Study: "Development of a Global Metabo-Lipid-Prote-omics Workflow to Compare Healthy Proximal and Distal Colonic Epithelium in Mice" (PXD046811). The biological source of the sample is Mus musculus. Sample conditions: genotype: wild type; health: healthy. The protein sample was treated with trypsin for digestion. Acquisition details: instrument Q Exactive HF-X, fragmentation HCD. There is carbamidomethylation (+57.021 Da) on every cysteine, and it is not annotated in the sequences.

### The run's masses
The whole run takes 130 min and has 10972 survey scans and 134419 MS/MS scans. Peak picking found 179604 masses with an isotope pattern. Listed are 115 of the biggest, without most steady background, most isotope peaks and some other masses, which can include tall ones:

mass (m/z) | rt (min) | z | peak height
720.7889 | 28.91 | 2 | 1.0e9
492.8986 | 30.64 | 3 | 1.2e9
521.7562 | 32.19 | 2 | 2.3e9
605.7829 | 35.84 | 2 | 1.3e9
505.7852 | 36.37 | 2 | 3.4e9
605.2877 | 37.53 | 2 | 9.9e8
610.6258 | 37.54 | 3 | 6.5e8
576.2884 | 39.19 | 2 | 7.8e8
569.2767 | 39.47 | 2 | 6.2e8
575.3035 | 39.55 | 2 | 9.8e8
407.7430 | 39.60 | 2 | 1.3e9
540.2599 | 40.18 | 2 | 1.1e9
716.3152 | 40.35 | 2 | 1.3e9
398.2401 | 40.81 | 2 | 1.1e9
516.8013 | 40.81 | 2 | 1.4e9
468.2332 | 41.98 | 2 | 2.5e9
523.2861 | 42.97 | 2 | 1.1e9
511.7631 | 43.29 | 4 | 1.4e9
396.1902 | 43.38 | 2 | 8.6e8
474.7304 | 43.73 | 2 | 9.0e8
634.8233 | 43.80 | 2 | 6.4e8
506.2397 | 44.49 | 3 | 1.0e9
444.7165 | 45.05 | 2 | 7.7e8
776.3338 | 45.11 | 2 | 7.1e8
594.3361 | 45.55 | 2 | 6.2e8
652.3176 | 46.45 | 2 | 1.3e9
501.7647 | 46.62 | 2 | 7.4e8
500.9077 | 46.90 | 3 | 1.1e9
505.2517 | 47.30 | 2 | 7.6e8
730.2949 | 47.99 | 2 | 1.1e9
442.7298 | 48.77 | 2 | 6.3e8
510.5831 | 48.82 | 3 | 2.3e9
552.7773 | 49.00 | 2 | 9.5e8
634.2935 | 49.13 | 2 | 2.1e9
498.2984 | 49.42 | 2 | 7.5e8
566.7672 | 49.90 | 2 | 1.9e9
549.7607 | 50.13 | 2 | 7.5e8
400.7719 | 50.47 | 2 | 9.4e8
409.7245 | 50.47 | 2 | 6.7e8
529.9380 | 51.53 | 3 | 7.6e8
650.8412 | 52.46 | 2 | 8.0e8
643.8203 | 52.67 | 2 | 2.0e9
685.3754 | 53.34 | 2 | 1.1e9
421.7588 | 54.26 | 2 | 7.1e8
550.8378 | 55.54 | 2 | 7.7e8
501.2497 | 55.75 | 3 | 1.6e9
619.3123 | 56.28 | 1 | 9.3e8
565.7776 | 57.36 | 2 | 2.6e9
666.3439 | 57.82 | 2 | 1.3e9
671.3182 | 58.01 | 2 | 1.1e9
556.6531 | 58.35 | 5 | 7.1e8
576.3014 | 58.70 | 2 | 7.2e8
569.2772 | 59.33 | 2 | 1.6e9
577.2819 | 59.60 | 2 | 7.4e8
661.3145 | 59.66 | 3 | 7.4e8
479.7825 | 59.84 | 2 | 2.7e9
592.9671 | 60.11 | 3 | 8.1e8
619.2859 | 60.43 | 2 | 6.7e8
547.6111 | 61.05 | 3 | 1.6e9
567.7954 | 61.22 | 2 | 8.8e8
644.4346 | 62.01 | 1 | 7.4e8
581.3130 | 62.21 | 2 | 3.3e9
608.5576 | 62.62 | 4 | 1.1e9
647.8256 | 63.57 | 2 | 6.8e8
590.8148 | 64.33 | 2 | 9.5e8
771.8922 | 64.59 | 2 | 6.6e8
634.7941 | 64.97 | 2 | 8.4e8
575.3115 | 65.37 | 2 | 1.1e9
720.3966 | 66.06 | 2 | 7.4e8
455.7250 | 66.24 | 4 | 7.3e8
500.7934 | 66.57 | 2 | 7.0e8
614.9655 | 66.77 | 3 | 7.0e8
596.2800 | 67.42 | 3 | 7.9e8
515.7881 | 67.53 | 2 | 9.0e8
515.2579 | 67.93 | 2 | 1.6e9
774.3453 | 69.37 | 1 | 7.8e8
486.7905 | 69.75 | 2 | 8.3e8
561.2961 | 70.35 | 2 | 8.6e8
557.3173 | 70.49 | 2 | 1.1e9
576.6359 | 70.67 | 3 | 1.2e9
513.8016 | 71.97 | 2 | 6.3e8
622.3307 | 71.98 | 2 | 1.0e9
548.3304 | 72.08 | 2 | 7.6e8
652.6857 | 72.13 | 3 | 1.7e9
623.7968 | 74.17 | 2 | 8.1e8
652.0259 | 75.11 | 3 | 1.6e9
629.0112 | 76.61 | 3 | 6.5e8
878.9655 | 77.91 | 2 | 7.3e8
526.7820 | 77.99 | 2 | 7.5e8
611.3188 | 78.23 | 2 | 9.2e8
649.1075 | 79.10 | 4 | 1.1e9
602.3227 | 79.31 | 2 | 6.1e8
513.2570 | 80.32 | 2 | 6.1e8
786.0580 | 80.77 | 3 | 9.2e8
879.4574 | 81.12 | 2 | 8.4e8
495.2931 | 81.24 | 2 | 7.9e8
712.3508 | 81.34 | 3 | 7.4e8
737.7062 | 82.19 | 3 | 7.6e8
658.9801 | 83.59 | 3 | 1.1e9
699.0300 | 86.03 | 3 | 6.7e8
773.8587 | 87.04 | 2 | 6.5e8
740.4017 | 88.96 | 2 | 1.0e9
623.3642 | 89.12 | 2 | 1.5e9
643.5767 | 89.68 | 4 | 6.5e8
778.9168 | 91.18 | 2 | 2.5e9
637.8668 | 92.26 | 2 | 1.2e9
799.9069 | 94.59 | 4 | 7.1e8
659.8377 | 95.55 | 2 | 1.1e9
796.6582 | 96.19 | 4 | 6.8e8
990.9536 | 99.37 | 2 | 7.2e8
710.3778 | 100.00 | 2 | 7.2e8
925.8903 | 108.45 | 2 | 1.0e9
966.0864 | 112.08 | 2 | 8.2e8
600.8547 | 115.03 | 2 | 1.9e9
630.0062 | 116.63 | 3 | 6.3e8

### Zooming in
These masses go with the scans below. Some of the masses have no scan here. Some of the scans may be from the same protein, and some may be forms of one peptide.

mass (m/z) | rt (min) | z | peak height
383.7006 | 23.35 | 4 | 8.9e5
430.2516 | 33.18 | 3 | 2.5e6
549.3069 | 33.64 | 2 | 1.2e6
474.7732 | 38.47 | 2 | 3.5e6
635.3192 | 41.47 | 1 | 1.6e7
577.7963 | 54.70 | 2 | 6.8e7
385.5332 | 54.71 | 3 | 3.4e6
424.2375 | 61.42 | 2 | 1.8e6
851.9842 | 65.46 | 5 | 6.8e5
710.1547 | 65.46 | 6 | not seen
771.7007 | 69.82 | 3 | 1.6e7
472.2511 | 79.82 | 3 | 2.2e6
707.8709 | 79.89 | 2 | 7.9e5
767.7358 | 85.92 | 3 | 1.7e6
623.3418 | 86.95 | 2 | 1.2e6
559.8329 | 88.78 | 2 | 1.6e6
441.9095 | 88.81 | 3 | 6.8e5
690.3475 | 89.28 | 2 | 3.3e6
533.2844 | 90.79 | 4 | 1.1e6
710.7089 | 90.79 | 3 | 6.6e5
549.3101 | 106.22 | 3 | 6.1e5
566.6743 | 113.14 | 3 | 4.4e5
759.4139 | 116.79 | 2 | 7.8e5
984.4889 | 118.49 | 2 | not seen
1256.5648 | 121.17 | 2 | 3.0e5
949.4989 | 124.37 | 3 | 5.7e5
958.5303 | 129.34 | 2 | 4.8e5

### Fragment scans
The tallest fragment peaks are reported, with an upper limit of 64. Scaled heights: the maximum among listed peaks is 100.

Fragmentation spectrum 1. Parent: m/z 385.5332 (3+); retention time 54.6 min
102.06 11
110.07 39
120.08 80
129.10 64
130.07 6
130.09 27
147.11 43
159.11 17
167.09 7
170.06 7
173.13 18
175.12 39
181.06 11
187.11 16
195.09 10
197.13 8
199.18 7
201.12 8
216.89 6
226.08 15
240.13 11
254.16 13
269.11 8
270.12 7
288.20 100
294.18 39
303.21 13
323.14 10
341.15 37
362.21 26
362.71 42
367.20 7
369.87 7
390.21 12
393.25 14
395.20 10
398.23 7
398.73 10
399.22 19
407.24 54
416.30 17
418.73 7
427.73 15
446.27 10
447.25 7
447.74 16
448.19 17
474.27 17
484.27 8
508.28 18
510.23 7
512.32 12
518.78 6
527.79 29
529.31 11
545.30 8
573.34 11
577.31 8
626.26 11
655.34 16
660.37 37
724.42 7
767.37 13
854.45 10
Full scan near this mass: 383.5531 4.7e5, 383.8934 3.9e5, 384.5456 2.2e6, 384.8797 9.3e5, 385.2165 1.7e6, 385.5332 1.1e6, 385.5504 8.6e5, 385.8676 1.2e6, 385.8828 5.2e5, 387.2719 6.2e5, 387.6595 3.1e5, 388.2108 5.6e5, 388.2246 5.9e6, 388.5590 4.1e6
Fragment annotation: 147.11 y1 +K; 294.18 y2 +F; 393.25 y3 +V; 197.13 y3²⁺; 508.28 y4 +D; 655.34 y5 +F; 129.10 y1-H2O; 130.09 y1-NH3; 447.25 y7-H2O²⁺; 447.74 y7-NH3²⁺; 226.08 b2-H2O; 102.06 a1; 120.08 immonium F
ID: ENQKFDVFK, 0.90
Protein: Cystatin-B (Cstb, Q62426)

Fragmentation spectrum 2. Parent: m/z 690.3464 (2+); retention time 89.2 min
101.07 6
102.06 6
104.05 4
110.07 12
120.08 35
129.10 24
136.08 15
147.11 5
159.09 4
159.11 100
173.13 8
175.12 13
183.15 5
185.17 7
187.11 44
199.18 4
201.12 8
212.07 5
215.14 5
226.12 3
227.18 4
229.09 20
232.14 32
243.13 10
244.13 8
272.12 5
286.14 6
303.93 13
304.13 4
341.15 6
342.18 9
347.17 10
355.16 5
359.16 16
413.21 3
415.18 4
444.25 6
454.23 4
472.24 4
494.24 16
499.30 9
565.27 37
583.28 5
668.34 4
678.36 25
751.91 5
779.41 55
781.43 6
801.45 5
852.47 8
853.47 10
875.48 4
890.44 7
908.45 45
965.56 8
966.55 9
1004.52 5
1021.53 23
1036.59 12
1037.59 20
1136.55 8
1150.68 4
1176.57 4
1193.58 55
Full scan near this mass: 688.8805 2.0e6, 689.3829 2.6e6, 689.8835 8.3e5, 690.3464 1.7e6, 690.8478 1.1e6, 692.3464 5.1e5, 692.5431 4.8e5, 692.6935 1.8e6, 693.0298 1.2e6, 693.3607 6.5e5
Fragment annotation: 175.12 y1 +R; 232.14 y2 +G; 347.17 y3 +D; 494.24 y4 +F; 565.27 y5 +A; 678.36 y6 +L; 779.41 y7 +T; 908.45 y8 +E; 1021.53 y9 +L; 1136.55 y10 +D; 1193.58 y11 +G; 187.11 b2 +SV; 244.13 b3 +G; 359.16 b4 +D; 472.24 b5 +L; 890.44 y8-H2O; 226.12 b3-H2O; 341.15 b4-H2O; 454.23 b5-H2O; 583.28 b6-H2O; 159.11 a2; 444.25 a5; 215.14 internal-TL; 243.13 internal-LE; 272.12 internal-VGD; 286.14 internal-GDL; 415.18 internal-GDLE; 102.06 immonium E; 120.08 immonium F
ID: SVGDLETLAFDGR, 0.99
Protein: Agrin (Agrn, A2ASQ1)

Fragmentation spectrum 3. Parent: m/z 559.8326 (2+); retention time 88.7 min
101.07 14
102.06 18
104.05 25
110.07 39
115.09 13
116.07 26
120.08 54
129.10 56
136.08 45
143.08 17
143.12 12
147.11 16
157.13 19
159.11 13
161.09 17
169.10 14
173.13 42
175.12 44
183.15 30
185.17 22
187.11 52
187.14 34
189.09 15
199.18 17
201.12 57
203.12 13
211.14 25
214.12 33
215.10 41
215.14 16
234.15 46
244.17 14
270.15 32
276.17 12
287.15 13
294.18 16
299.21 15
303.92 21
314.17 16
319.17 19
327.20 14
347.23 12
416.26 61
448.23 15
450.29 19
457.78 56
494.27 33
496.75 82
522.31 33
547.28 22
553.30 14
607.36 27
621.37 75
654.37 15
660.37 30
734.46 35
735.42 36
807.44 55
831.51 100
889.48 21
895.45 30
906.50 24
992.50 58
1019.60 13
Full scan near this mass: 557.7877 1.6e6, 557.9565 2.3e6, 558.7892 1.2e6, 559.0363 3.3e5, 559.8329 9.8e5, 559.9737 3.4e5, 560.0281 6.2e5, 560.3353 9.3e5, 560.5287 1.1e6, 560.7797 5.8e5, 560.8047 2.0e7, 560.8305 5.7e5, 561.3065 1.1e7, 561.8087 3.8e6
Fragment annotation: 175.12 y1 +R; 522.31 y4 +SFI; 621.37 y5 +V; 734.46 y6 +I; 831.51 y7 +P; 416.26 y7²⁺; 1019.60 y9 +ST; 187.11 b2 +VS; 457.78 y8-H2O²⁺; 169.10 b2-H2O; 270.15 b3-H2O; 159.11 a2; 120.08 immonium F
ID: VSTPIVSFIR, 0.99
Protein: Interferon-induced very large GTPase 1 (Gvin1, Q80SU7)

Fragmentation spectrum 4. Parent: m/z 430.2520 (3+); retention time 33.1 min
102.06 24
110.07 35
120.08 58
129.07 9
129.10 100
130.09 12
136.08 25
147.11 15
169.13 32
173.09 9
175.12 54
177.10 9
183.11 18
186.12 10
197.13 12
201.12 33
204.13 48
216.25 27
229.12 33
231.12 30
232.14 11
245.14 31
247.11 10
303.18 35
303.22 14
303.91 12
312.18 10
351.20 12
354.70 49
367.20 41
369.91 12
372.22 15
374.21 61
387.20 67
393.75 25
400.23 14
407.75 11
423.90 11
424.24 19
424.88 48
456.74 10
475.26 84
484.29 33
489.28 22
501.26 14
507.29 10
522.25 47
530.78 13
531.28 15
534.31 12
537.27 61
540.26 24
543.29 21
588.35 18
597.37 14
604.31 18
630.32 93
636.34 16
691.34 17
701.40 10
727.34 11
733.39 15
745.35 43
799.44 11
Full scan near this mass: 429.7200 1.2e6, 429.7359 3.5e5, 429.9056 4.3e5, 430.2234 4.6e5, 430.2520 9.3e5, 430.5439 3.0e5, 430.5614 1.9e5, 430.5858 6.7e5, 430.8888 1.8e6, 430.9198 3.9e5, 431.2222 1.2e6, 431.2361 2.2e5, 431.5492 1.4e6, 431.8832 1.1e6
Fragment annotation: 175.12 y1 +R; 232.14 y2 +G; 303.18 y3 +A; 374.21 y4 +A; 475.26 y5 +T; 588.35 y6 +L; 507.29 y10²⁺; 701.40 b6; 351.20 b6²⁺; 407.75 b7²⁺ +L; 424.24 precursor-H2O³⁺; 102.06 immonium E; 120.08 immonium F
ID: FKKEPALTAAGR, 0.99
Protein: Interferon regulatory factor 2-binding protein 2 (Irf2bp2, E9Q1P8)

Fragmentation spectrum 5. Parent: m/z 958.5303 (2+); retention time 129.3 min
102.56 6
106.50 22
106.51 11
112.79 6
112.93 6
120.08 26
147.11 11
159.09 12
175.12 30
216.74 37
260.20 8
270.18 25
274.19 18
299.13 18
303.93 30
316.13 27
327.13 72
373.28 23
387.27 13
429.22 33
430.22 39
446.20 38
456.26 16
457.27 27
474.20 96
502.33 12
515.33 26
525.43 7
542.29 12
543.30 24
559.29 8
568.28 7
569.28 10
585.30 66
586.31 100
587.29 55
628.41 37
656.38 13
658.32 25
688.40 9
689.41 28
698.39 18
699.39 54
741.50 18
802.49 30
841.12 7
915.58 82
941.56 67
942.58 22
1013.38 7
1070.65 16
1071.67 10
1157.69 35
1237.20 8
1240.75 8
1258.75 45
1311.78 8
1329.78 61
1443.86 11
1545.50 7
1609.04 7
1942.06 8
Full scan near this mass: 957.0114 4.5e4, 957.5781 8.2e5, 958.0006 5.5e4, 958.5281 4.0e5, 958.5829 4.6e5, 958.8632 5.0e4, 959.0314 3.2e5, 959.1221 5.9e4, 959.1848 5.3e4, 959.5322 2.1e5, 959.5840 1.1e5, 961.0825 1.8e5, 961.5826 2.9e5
Fragment annotation: 175.12 y1 +R; 274.19 y2 +V; 387.27 y3 +L; 515.33 y4 +Q; 628.41 y5 +L; 741.50 y6 +I; 1070.65 y9 +ESL; 1157.69 y10 +S; 1258.75 y11 +T; 1329.78 y12 +A; 327.13 b4; 474.20 b5 +F; 587.29 b6 +L; 658.32 b7 +A; 569.28 b6-H2O; 299.13 a4; 446.20 a5; 559.29 a6; 120.08 immonium F
ID: (-17.03)-QSGAFLATSESLILQLVR, 0.99
Protein: Isochorismatase domain-containing protein 2A (Isoc2a, P85094)

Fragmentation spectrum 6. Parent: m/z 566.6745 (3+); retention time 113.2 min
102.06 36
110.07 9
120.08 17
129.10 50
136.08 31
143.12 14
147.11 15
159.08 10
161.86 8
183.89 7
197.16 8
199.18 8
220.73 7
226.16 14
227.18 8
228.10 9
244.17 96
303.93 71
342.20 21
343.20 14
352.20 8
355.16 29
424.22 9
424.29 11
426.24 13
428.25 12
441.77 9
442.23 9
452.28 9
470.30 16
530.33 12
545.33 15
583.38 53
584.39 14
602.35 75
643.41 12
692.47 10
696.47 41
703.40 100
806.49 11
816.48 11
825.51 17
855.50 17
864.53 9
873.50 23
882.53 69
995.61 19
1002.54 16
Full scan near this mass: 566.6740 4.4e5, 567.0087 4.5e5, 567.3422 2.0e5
Fragment annotation: 147.11 y1 +K; 244.17 y2 +P; 545.33 y5 +TSL; 602.35 y6 +G; 703.40 y7 +T; 352.20 y7²⁺; 816.48 y8 +L; 873.50 y9 +G; 1002.54 y10 +E; 470.30 b4; 583.38 b5 +L; 696.47 b6 +L; 825.51 b7 +E; 882.53 b8 +G; 441.77 b8²⁺; 995.61 b9 +L; 129.10 y1-H2O; 226.16 y2-H2O; 343.20 y7-H2O²⁺; 855.50 y9-H2O; 428.25 y9-H2O²⁺; 452.28 b4-H2O; 864.53 b8-H2O; 159.08 internal-TG; 199.18 internal-LL-CO; 227.18 internal-LL; 342.20 internal-LLD; 102.06 immonium E
ID: KLLDLLEGLTGTSLPK, 0.99
Protein: Utrophin (Utrn, E9Q6R7)

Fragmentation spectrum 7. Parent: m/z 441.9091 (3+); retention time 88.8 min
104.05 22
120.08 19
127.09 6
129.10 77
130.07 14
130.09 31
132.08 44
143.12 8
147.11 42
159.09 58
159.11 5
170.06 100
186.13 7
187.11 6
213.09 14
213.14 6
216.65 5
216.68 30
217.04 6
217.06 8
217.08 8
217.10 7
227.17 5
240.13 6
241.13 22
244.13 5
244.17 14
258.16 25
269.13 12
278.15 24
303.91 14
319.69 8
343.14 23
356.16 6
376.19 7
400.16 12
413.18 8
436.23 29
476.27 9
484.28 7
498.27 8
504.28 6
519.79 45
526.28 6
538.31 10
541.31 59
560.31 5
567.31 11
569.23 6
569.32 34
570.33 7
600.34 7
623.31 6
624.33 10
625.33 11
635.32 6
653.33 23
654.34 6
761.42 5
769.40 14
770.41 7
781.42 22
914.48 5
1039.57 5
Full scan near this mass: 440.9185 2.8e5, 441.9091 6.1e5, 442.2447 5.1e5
Fragment annotation: 147.11 y1 +K; 278.15 y2 +M; 538.31 y4 +FL; 653.33 y5 +D; 781.42 y6 +K; 476.27 y8²⁺ +GI; 519.79 y9²⁺ +S; 569.32 y10²⁺ +V; 129.10 y1-H2O; 130.09 y1-NH3; 635.32 y5-H2O; 560.31 y10-H2O²⁺; 769.40 b7-NH3; 258.16 a2; 436.23 precursor-NH3³⁺; 244.13 internal-VSG; 376.19 internal-DFL; 504.28 internal-IKDF; 104.05 immonium M; 120.08 immonium F; 159.09 immonium W
ID: WVSGIKDFLMK, 0.99
Protein: Utrophin (Utrn, E9Q6R7)

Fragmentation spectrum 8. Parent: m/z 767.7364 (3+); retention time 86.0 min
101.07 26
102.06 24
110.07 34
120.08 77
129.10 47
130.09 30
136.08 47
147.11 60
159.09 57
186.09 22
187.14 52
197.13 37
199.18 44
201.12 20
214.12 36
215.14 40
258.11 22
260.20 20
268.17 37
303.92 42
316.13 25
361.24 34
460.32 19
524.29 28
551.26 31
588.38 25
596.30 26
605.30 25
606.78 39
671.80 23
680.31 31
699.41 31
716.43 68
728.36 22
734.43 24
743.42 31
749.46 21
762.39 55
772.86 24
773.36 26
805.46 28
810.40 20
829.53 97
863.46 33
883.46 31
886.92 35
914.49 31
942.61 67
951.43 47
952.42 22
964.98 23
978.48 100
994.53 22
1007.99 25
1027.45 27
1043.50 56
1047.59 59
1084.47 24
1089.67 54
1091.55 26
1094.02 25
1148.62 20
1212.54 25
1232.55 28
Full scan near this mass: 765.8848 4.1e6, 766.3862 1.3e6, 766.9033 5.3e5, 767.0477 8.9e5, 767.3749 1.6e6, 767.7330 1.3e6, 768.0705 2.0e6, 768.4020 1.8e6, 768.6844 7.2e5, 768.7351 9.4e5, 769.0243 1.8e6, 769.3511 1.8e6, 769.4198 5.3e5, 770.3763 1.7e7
Fragment annotation: 147.11 y1 +K; 260.20 y2 +L; 361.24 y3 +T; 460.32 y4 +V; 716.43 y6 +QQ; 829.53 y7 +I; 942.61 y8 +L; 1089.67 y9 +F; 316.13 b2 +WE; 1027.45 b9; 1084.47 b10 +G; 1212.54 b11 +Q; 606.78 b11²⁺; 680.31 b12²⁺ +F; 129.10 y1-H2O; 130.09 y1-NH3; 699.41 y6-NH3; 671.80 b12-NH3²⁺; 101.07 immonium Q; 102.06 immonium E; 120.08 immonium F; 159.09 immonium W
ID: WEERGPSGQGQFLIQQVTLK, 0.99
Protein: Mannosyl-oligosaccharide glucosidase (Mogs, Q80UM7)

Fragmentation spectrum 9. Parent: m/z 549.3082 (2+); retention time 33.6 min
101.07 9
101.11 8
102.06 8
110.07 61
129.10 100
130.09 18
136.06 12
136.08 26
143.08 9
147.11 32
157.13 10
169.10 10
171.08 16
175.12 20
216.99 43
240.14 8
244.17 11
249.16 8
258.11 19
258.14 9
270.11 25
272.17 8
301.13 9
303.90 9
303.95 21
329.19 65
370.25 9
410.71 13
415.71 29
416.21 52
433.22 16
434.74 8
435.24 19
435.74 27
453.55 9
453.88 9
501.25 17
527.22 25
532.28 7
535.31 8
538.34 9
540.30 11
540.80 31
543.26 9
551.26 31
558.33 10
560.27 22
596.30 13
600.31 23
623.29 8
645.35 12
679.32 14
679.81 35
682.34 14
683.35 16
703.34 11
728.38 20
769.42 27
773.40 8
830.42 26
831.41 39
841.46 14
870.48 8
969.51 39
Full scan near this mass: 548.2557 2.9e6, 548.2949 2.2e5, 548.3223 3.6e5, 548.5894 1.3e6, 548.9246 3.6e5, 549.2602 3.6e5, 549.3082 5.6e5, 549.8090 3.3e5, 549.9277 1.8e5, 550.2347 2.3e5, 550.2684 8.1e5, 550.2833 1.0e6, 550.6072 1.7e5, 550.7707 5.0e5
Fragment annotation: 175.12 y1 +R; 272.17 y2 +P; 329.19 y3 +G; 501.25 y5 +GD; 600.31 y6 +V; 728.38 y7 +Q; 841.46 y8 +L; 969.51 y10 +GA; 370.25 b4; 769.42 b8; 169.10 b2-NH3; 240.14 b3-NH3; 101.11 a1; 540.30 precursor-H2O²⁺; 540.80 precursor-NH3²⁺; 270.11 internal-DGP; 101.07 immonium Q
ID: KGALQVGDGPR, 0.99
Protein: Agrin (Agrn, A2ASQ1)

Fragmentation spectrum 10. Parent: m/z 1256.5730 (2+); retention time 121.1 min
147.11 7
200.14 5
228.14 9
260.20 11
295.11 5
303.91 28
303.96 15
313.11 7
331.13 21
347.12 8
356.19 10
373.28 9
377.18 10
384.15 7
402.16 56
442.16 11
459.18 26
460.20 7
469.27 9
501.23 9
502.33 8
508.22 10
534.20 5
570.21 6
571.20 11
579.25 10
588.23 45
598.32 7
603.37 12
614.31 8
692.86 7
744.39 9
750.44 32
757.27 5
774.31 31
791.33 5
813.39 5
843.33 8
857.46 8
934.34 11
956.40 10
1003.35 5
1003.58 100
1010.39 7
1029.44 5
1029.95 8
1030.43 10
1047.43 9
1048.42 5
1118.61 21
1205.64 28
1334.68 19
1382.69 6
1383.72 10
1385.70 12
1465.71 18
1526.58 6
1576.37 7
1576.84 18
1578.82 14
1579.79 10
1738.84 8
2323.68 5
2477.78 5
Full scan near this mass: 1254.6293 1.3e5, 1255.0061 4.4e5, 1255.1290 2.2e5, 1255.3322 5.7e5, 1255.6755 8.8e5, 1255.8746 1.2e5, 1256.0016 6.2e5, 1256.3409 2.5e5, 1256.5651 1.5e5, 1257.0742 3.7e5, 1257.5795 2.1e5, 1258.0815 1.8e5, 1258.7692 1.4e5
Fragment annotation: 147.11 y1 +K; 260.20 y2 +I; 373.28 y3 +L; 502.33 y4 +E; 603.37 y5 +T; 750.44 y6 +F; 1003.58 y9 +PGV; 1118.61 y10 +D; 1205.64 y11 +S; 1334.68 y12 +E; 1465.71 y13 +M; 1578.82 y14 +L; 1738.84 y15 +C; 331.13 b3 +(+42.01)-SSN; 402.16 b4 +A; 459.18 b5 +G; 588.23 b6 +E; 774.31 b7 +W; 934.34 b8 +C; 1047.43 b9 +L; 313.11 b3-H2O; 384.15 b4-H2O; 442.16 b5-NH3; 570.21 b6-H2O; 571.20 b6-NH3; 757.27 b7-NH3; 347.12 internal-WC; 460.20 internal-WCL; 534.20 internal-CLME
ID: (+42.01)-SSNAGEWCLMESDPGVFTELIK, 0.99
Protein: Ubiquitin carboxyl-terminal hydrolase isozyme L5 (Uchl5, Q9WUP7)

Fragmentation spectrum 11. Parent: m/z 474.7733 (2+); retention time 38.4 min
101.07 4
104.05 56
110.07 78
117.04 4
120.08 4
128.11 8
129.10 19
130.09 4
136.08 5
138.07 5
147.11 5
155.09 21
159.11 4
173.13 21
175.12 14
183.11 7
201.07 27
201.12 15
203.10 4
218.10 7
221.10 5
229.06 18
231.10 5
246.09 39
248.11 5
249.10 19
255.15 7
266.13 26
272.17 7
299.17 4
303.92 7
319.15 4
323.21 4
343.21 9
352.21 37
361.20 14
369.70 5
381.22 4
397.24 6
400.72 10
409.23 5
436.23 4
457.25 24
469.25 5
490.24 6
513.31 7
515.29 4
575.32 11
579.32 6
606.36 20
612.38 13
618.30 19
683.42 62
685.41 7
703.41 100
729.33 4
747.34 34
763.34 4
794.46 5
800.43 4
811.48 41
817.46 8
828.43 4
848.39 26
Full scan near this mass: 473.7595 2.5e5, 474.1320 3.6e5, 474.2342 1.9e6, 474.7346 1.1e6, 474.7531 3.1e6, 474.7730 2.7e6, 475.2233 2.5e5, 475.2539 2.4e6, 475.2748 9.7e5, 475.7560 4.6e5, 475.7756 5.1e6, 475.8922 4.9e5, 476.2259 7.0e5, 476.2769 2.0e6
Fragment annotation: 175.12 y1 +R; 272.17 y2 +P; 513.31 y4 +QL; 612.38 y5 +V; 683.42 y6 +A; 811.48 y7 +Q; 266.13 b2 +HQ; 436.23 b4 +AV; 255.15 y2-NH3; 794.46 y7-NH3; 248.11 b2-H2O; 249.10 b2-NH3; 319.15 b3-H2O; 299.17 internal-QAV; 101.07 immonium Q; 110.07 immonium H
ID: HQAVQLPR, 0.99
Protein: Polypyrimidine tract-binding protein 3 (Ptbp3, Q8BHD7)
Likely co-fragmented peptide: MNPPKFSK (2+, m/z 474.75): 147.11 y1; 246.09 b2; 381.22 y3; 606.36 y5; 703.41 y6; 817.46 y7

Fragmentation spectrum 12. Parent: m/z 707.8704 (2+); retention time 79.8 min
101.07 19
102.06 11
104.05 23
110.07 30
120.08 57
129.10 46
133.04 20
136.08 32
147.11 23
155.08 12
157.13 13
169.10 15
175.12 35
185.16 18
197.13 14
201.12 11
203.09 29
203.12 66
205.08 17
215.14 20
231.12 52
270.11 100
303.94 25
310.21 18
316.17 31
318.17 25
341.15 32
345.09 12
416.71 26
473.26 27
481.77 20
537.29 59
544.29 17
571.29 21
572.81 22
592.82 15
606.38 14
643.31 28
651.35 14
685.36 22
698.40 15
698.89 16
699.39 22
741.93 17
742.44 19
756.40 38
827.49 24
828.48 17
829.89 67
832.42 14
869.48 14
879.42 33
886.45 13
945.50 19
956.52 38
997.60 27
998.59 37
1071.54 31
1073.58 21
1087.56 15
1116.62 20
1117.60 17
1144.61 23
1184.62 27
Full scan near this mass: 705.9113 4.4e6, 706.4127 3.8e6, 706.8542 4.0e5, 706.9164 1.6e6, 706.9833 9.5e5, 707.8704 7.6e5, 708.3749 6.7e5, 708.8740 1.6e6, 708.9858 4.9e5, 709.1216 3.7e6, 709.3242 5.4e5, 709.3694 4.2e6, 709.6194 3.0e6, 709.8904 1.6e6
Fragment annotation: 175.12 y1 +R; 643.31 y5; 756.40 y6 +L; 869.48 y7 +I; 956.52 y8 +S; 1071.54 y9 +D; 1184.62 y10 +L; 592.82 y10²⁺; 231.12 b2 +MV; 203.12 a2; 102.06 immonium E; 104.05 immonium M; 110.07 immonium H
ID: MVLDSILTTHER, 0.99
Protein: Large ribosomal subunit protein mL48 (Mrpl48, E9QPQ8)

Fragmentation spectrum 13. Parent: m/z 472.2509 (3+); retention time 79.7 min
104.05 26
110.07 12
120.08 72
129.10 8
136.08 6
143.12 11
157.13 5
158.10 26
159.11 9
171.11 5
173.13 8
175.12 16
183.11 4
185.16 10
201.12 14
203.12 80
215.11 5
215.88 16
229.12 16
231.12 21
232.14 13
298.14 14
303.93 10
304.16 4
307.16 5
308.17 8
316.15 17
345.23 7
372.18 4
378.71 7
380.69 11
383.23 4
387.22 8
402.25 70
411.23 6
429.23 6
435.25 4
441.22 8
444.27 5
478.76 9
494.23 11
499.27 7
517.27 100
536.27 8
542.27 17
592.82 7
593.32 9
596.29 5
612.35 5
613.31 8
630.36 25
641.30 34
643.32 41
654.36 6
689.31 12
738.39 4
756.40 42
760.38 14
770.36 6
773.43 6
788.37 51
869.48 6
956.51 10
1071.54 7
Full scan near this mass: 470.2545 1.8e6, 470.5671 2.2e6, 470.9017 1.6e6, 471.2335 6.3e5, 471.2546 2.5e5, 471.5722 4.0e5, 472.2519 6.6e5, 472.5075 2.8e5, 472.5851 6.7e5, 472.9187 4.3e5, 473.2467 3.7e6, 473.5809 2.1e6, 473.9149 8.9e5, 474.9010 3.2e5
The same neutral mass as scan 12, at another charge and at about the same time. Shared peaks include that scan's b2, y1, y5, y6, y7, y8, y9 and y10²⁺.
Fragment annotation: 175.12 y1 +R; 304.16 y2 +E; 441.22 y3 +H; 542.27 y4 +T; 643.32 y5 +T; 756.40 y6 +L; 378.71 y6²⁺; 869.48 y7 +I; 435.25 y7²⁺; 956.51 y8 +S; 478.76 y8²⁺; 1071.54 y9 +D; 536.27 y9²⁺; 592.82 y10²⁺ +L; 231.12 b2 +MV; 738.39 y6-H2O; 203.12 a2; 298.14 internal-LDS-H2O; 316.15 internal-LDS; 429.23 internal-LDSI; 104.05 immonium M; 110.07 immonium H; 593.32 y10²⁺ iso1
ID: MVLDSILTTHER, 0.99
Protein: Large ribosomal subunit protein mL48 (Mrpl48, E9QPQ8)
Likely co-fragmented peptide: VAHGEFFIDGLGR (3+, m/z 473.25): 171.11 b2; 232.14 y2; 308.17 b3; 345.23 y3; 402.25 y4; 494.23 b5; 517.27 y5; 630.36 y6; 641.30 b6; 788.37 b7

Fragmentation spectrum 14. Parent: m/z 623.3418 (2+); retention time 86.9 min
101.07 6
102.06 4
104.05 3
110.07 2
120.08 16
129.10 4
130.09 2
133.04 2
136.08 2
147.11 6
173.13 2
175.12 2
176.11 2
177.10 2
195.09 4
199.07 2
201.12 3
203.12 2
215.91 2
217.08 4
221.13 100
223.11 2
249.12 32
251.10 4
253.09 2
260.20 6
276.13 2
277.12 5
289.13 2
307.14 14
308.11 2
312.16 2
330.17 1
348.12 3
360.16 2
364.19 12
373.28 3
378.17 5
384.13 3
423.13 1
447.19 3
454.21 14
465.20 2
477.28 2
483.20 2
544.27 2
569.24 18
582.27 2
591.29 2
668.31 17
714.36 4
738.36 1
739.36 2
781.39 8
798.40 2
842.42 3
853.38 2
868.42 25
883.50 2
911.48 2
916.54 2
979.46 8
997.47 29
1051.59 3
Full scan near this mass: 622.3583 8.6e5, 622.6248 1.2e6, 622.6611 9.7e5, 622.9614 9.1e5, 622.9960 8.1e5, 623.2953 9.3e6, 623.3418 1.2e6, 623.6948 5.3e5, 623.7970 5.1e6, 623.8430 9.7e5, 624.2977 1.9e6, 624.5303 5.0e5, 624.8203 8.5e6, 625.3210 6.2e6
Fragment annotation: 175.12 y1 +R; 1051.59 y9; 195.09 b2 +GH; 110.07 immonium H; 120.08 immonium F
ID: GHSFLAFPTLR, 0.45 / RNLCEEALLK, 0.05
More than one sequence is compatible with the scan.
Protein: Agrin (Agrn, A2ASQ1), if the peptide is right
Likely co-fragmented peptide: TFESLVDFCK (2+, m/z 623.30): 147.11 y1; 249.12 b2; 307.14 y2; 378.17 b3; 454.21 y3; 465.20 b4; 569.24 y4; 668.31 y5; 781.39 y6; 868.42 y7; 997.47 y8

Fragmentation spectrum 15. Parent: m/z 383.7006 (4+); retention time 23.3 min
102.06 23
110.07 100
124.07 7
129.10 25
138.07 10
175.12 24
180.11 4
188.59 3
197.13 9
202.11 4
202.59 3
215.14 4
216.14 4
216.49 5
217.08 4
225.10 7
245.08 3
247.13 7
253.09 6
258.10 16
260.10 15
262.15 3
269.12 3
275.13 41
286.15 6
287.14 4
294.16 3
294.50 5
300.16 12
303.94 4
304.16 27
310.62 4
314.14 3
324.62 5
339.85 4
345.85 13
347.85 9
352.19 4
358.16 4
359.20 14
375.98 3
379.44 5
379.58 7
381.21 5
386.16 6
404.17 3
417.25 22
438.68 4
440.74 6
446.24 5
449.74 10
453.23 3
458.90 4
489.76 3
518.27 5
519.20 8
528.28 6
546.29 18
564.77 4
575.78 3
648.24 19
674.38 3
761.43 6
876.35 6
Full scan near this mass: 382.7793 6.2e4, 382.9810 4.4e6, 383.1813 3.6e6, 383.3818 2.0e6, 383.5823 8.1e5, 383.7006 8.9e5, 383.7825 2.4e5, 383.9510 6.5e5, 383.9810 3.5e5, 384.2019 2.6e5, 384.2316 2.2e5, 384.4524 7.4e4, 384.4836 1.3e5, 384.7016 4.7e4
Fragment annotation: 175.12 y1 +R; 262.15 y2 +S; 359.20 y3 +P; 180.11 y3²⁺; 446.24 y4 +S; 564.77 y10²⁺; 453.23 b12³⁺; 379.44 precursor-NH3⁴⁺
ID: KFKGDRPPCSPSR, 0.90
Protein: Polypyrimidine tract-binding protein 3 (Ptbp3, Q8BHD7)
Likely co-fragmented peptide: HHEDEIDHHSKEIER (5+, m/z 382.98): 275.13 b2; 304.16 y2; 404.17 b3; 417.25 y3; 519.20 b4; 546.29 y4; 648.24 b5; 674.38 y5; 876.35 b7

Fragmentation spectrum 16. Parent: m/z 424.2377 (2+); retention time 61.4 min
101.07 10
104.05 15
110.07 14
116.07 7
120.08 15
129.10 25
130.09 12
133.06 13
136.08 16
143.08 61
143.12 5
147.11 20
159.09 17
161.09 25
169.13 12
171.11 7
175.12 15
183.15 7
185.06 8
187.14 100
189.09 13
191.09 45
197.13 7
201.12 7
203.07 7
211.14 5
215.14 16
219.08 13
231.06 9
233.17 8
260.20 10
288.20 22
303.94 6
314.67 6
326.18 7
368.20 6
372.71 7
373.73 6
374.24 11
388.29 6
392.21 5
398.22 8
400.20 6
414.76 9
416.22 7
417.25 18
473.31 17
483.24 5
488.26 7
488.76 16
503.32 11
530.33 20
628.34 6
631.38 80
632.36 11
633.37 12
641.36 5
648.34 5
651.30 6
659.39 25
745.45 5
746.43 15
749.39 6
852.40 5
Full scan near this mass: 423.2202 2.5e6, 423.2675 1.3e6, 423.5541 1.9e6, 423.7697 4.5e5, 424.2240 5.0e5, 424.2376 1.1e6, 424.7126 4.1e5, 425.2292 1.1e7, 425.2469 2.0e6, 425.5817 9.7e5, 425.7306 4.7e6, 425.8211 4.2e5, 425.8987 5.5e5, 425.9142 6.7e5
Fragment annotation: 147.11 y1 +K; 260.20 y2 +L; 374.24 y3 +N; 473.31 y4 +V; 659.39 y5 +W; 189.09 b2 +TS; 129.10 y1-H2O; 130.09 y1-NH3; 161.09 a2; 159.09 immonium W
ID: TSWVNLK, 0.99
Protein: Utrophin (Utrn, E9Q6R7)

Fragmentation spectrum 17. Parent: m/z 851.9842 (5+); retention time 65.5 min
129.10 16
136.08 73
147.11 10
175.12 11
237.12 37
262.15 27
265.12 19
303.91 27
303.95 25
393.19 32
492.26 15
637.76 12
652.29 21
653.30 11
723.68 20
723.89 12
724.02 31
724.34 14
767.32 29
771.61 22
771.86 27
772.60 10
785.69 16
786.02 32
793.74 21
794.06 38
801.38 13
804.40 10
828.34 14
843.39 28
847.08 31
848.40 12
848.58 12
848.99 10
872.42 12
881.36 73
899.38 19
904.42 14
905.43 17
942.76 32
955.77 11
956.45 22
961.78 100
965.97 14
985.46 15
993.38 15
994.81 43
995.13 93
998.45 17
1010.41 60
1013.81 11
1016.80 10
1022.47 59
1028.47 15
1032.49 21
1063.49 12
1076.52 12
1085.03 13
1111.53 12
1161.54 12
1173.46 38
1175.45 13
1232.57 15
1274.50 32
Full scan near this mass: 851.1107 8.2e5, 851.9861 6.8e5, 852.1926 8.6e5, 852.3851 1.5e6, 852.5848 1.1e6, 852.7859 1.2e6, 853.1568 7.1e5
Fragment annotation: 175.12 y1 +R; 262.15 y2 +S; 393.19 y3 +M; 652.29 y5 +CV; 767.32 y6 +D; 881.36 y7 +N; 1010.41 y8 +E; 1173.46 y9 +Y; 1274.50 y10 +T; 637.76 y10²⁺; 965.97 b16²⁺; 1085.03 b18²⁺ +HT; 723.68 b18³⁺; 793.74 b20³⁺ +PI; 847.08 b21³⁺ +C; 904.42 b23³⁺ +GD; 942.76 b24³⁺ +D; 961.78 b25³⁺ +G; 994.81 b26³⁺ +V; 1028.47 b27³⁺ +T; 993.38 y8-NH3; 848.40 b7-NH3; 1076.52 b18-NH3²⁺; 848.58 precursor-NH3⁵⁺; 237.12 internal-TY-CO; 265.12 internal-TY; 136.08 immonium Y; 724.02 b18³⁺ iso1; 794.06 b20³⁺ iso1
ID: TRHPEMLLRPENCPAQHTPICGDDGVTYENDCVMSR, 0.90
Protein: Agrin (Agrn, A2ASQ1)

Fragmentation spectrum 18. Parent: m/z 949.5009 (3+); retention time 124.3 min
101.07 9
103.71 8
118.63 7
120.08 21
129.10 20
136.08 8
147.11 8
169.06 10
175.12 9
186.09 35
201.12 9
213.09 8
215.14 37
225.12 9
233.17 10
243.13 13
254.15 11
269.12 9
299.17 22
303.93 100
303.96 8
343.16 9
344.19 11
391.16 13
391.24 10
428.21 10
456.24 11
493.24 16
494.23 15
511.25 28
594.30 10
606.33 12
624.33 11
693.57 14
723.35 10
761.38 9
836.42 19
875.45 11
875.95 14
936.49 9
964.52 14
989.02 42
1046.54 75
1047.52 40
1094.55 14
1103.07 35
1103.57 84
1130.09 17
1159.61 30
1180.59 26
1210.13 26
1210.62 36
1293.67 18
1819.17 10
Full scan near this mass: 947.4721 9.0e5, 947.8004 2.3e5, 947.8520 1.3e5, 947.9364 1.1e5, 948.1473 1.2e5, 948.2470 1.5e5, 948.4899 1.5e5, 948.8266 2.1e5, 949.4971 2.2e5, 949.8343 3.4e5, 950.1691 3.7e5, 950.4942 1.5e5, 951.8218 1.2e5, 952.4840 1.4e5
Fragment annotation: 175.12 y1 +R; 594.30 y5; 723.35 y6 +E; 836.42 y7 +L; 964.52 y8 +K; 1180.59 y10 +SE; 1293.67 y11 +I; 875.45 y15²⁺; 989.02 y18²⁺ +GGI; 1046.54 y19²⁺ +D; 1103.07 y20²⁺ +I; 1159.61 y21²⁺ +L; 1210.13 y22²⁺ +T; 243.13 b2 +EL; 428.21 b4 +GQ; 1094.55 y20-NH3²⁺; 225.12 b2-H2O; 511.25 b5-H2O; 624.33 b6-H2O; 215.14 a2; 186.09 internal-GQ; 201.12 internal-IS; 299.17 internal-LGQ; 343.16 internal-IDGG; 101.07 immonium Q; 120.08 immonium F; 875.95 y15²⁺ iso1; 1103.57 y20²⁺ iso1
ID: ELGQTLIDGGILDDIISEKLEAFNSR, 0.99
Protein: Utrophin (Utrn, E9Q6R7)

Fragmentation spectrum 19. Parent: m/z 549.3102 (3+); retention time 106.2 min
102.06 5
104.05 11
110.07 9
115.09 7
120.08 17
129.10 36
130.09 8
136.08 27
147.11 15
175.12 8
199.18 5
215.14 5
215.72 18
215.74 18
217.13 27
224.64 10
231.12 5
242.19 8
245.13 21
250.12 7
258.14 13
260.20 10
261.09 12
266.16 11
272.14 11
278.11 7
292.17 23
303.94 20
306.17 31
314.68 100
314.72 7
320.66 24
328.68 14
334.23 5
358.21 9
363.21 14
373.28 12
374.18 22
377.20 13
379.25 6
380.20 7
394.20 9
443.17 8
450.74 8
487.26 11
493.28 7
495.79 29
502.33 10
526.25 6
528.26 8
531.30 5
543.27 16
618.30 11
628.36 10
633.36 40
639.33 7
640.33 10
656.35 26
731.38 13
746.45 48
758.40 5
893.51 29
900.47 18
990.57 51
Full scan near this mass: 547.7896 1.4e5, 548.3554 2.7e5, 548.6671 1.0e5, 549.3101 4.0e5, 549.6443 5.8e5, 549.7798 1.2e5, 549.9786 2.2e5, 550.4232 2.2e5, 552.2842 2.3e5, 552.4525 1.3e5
Fragment annotation: 147.11 y1 +K; 260.20 y2 +L; 373.28 y3 +L; 502.33 y4 +E; 633.36 y5 +M; 746.45 y6 +I; 893.51 y7 +F; 990.57 y8 +P; 495.79 y8²⁺; 266.16 b2 +KH; 380.20 b3 +N; 543.27 b4 +Y; 272.14 b4²⁺; 656.35 b5 +L; 328.68 b5²⁺; 377.20 b6²⁺ +P; 900.47 b7 +F; 450.74 b7²⁺; 129.10 y1-H2O; 130.09 y1-NH3; 242.19 y2-H2O; 526.25 b4-NH3; 639.33 b5-NH3; 628.36 a5; 217.13 internal-PF-CO; 245.13 internal-PF; 250.12 internal-NY-CO; 261.09 internal-ME; 278.11 internal-NY; 358.21 internal-LPF; 374.18 internal-IME; 487.26 internal-IMEL; 528.26 internal-HNYL; 618.30 internal-PFIME; 731.38 internal-PFIMEL; 102.06 immonium E; 104.05 immonium M; 110.07 immonium H; 120.08 immonium F; 136.08 immonium Y
ID: KHNYLPFIMELLK, 0.99
Protein: Ubiquitin carboxyl-terminal hydrolase isozyme L5 (Uchl5, Q9WUP7)

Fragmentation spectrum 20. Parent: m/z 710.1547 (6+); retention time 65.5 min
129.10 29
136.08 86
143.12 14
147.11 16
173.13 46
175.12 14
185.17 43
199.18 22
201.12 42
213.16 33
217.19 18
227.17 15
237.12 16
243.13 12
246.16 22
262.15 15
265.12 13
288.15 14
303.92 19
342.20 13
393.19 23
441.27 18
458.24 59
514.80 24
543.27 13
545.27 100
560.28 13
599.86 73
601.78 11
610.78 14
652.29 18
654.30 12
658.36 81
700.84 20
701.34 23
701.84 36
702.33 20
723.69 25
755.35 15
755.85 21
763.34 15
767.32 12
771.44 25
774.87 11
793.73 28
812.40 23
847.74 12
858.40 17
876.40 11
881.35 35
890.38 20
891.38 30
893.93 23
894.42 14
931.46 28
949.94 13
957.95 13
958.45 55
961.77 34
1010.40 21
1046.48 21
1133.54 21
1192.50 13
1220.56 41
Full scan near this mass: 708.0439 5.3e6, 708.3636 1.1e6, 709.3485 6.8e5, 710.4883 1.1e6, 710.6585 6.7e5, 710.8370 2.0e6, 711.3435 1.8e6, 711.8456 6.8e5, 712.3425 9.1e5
The same neutral mass as scan 17, in a different charge state and at about the same time. Recurring here: that scan's b25³⁺, y1, y2, y3, y5, y6, y7 and y8.
Fragment annotation: 175.12 y1 +R; 262.15 y2 +S; 393.19 y3 +M; 652.29 y5 +CV; 767.32 y6 +D; 881.35 y7 +N; 1010.40 y8 +E; 723.69 b18³⁺; 1133.54 b19²⁺ +P; 793.73 b20³⁺ +I; 961.77 b25³⁺; 136.08 immonium Y
ID: TRHPEMLLRPENCPAQHTPICGDDGVTYENDCVMSR, 0.90
Protein: Agrin (Agrn, A2ASQ1)
Likely co-fragmented peptide: SLSSDCILSPDAR (2+, m/z 710.84): 201.12 b2; 246.16 y2; 288.15 b3; 458.24 y4; 545.27 y5; 658.36 y6; 931.46 y8; 1220.56 y11

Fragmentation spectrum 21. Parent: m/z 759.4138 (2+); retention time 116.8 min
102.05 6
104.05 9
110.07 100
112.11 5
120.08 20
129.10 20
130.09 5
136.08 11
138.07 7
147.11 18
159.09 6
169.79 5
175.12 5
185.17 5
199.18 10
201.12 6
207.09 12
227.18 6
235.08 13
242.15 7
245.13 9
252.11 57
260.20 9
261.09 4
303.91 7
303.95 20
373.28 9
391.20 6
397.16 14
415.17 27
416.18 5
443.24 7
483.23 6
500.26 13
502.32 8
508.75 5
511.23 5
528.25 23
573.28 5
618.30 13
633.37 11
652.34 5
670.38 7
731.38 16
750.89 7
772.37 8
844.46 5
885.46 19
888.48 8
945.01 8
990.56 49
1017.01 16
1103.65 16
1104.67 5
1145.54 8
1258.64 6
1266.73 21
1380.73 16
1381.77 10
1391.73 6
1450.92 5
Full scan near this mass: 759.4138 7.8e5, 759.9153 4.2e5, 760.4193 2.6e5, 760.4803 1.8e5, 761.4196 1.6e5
Relative to scan 19, the neutral mass is about 128.10 Da lighter. Shared peaks include scan 19's y1, y2, y3, y4, y5 and y8. Shifted by that mass: scan 19's b3 to 252.11 (b2 here), b4 to 415.17 (b3 here), b5 to 528.25 (b4 here), b7 to 772.37 (b6 here).
Fragment annotation: 147.11 y1 +K; 260.20 y2 +L; 373.28 y3 +L; 502.32 y4 +E; 633.37 y5 +M; 990.56 y8 +PFI; 1103.65 y9 +L; 1266.73 y10 +Y; 1380.73 y11 +N; 252.11 b2 +HN; 415.17 b3 +Y; 528.25 b4 +L; 772.37 b6 +PF; 885.46 b7 +I; 443.24 b7²⁺; 508.75 b8²⁺ +M; 1145.54 b9 +E; 573.28 b9²⁺; 1258.64 b10 +L; 129.10 y1-H2O; 130.09 y1-NH3; 235.08 b2-NH3; 397.16 b3-H2O; 511.23 b4-NH3; 500.26 a4; 750.89 precursor-NH3²⁺; 199.18 internal-LL-CO; 227.18 internal-LL; 245.13 internal-PF; 261.09 internal-ME; 391.20 internal-NYL; 618.30 internal-PFIME; 731.38 internal-PFIMEL; 102.05 immonium E; 104.05 immonium M; 110.07 immonium H; 120.08 immonium F; 136.08 immonium Y
ID: HNYLPFIMELLK, 0.99
Protein: Ubiquitin carboxyl-terminal hydrolase isozyme L5 (Uchl5, Q9WUP7)

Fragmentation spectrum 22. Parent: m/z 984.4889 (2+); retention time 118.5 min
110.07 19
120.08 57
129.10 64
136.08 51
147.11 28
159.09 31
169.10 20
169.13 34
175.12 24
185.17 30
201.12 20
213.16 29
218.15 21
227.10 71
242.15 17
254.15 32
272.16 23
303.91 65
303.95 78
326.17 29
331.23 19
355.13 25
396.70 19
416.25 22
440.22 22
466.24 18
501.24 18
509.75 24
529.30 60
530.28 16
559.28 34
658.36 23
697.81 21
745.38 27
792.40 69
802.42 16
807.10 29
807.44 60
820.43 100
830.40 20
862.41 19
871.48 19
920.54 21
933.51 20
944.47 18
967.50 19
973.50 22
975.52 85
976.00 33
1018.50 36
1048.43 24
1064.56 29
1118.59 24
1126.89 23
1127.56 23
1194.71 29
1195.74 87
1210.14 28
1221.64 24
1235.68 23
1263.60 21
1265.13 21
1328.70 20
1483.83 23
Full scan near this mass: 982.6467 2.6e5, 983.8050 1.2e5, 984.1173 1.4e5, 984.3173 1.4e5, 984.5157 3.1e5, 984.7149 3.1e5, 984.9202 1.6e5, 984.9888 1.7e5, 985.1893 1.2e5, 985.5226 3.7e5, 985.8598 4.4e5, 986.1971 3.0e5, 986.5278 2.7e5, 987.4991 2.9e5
Fragment annotation: 147.11 y1 +K; 218.15 y2 +A; 331.23 y3 +L; 807.44 y7; 920.54 y8 +I; 1235.68 y11 +AML; 1048.43 b9; 129.10 y1-H2O; 201.12 y2-NH3
ID: DMENDKAMLIMTMLLAK, 0.90
Protein: BH3-interacting domain death agonist (Bid, P70444)

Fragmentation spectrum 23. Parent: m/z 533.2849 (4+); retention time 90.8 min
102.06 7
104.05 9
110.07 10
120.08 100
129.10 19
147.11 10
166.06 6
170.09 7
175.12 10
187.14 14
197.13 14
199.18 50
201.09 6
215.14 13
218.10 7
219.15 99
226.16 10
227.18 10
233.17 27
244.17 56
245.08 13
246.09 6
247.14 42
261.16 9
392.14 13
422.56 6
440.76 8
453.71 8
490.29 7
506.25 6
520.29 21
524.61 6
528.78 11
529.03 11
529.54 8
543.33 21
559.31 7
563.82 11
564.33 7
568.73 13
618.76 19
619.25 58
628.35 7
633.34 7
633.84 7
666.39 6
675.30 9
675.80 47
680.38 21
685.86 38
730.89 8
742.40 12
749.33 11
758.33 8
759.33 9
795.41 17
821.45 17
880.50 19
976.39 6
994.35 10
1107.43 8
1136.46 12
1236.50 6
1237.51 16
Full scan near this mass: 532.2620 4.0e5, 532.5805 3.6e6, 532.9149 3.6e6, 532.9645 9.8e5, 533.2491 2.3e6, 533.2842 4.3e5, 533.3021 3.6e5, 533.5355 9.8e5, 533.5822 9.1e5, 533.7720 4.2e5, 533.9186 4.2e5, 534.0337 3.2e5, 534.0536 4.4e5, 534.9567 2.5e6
Fragment annotation: 175.12 y1 +R; 559.31 y8²⁺; 730.89 y11²⁺ +ETI; 795.41 y12²⁺ +E; 528.78 precursor-H2O⁴⁺; 529.03 precursor-NH3⁴⁺; 102.06 immonium E
ID: QLDAIEETIKEKEEWLR, 0.90
Protein: Utrophin (Utrn, E9Q6R7)

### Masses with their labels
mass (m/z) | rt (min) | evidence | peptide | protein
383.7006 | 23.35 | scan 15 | KFKGDRPPCSPSR | Ptbp3
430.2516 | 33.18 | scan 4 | FKKEPALTAAGR | Irf2bp2
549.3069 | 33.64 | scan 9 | KGALQVGDGPR | Agrn
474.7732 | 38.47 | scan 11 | HQAVQLPR | Ptbp3
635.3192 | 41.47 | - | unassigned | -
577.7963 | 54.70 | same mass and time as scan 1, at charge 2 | ENQKFDVFK | Cstb
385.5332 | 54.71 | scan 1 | ENQKFDVFK | Cstb
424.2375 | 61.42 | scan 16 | TSWVNLK | Utrn
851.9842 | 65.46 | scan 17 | TRHPEMLLRPENCPAQHTPICGDDGVTYENDCVMSR | Agrn
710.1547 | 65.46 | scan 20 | TRHPEMLLRPENCPAQHTPICGDDGVTYENDCVMSR | Agrn
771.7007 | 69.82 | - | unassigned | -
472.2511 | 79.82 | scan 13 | MVLDSILTTHER | Mrpl48
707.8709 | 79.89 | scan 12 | MVLDSILTTHER | Mrpl48
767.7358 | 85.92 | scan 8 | WEERGPSGQGQFLIQQVTLK | Mogs
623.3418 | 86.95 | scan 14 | GHSFLAFPTLR (only a guess) | Agrn, if the peptide is right
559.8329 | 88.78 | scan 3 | VSTPIVSFIR | Gvin1
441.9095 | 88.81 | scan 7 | WVSGIKDFLMK | Utrn
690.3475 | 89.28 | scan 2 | SVGDLETLAFDGR | Agrn
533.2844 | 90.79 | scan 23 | QLDAIEETIKEKEEWLR | Utrn
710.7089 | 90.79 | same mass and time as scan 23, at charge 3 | QLDAIEETIKEKEEWLR | Utrn
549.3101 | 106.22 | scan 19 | KHNYLPFIMELLK | Uchl5
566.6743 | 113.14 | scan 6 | KLLDLLEGLTGTSLPK | Utrn
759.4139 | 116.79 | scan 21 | HNYLPFIMELLK | Uchl5
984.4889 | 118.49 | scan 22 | DMENDKAMLIMTMLLAK | Bid
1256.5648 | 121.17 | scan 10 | (+42.01)-SSNAGEWCLMESDPGVFTELIK | Uchl5
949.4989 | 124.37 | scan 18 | ELGQTLIDGGILDDIISEKLEAFNSR | Utrn
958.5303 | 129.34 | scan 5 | (-17.03)-QSGAFLATSESLILQLVR | Isoc2a

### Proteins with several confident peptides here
- Scans 2, 9, 17 and 20: 3 peptides of Agrin (Agrn, A2ASQ1). These scans cover residues 232-267, 1617-1627 and 1746-1758 of its 1950 residues. Scan 14 may belong here too.
- Scans 6, 7, 16, 18 and 23: 5 peptides of Utrophin (Utrn, E9Q6R7). These scans cover residues 65-80, 806-822, 1031-1041, 1292-1317 and 2420-2426 of its 3430 residues.
- Scans 10, 19 and 21: 3 peptides of Ubiquitin carboxyl-terminal hydrolase isozyme L5 (Uchl5, Q9WUP7). These scans cover residues 2-23 and 289-301 of its 329 residues.
- Scans 11 and 15: 2 peptides of Polypyrimidine tract-binding protein 3 (Ptbp3, Q8BHD7). These scans cover residues 18-30 and 403-410 of its 523 residues.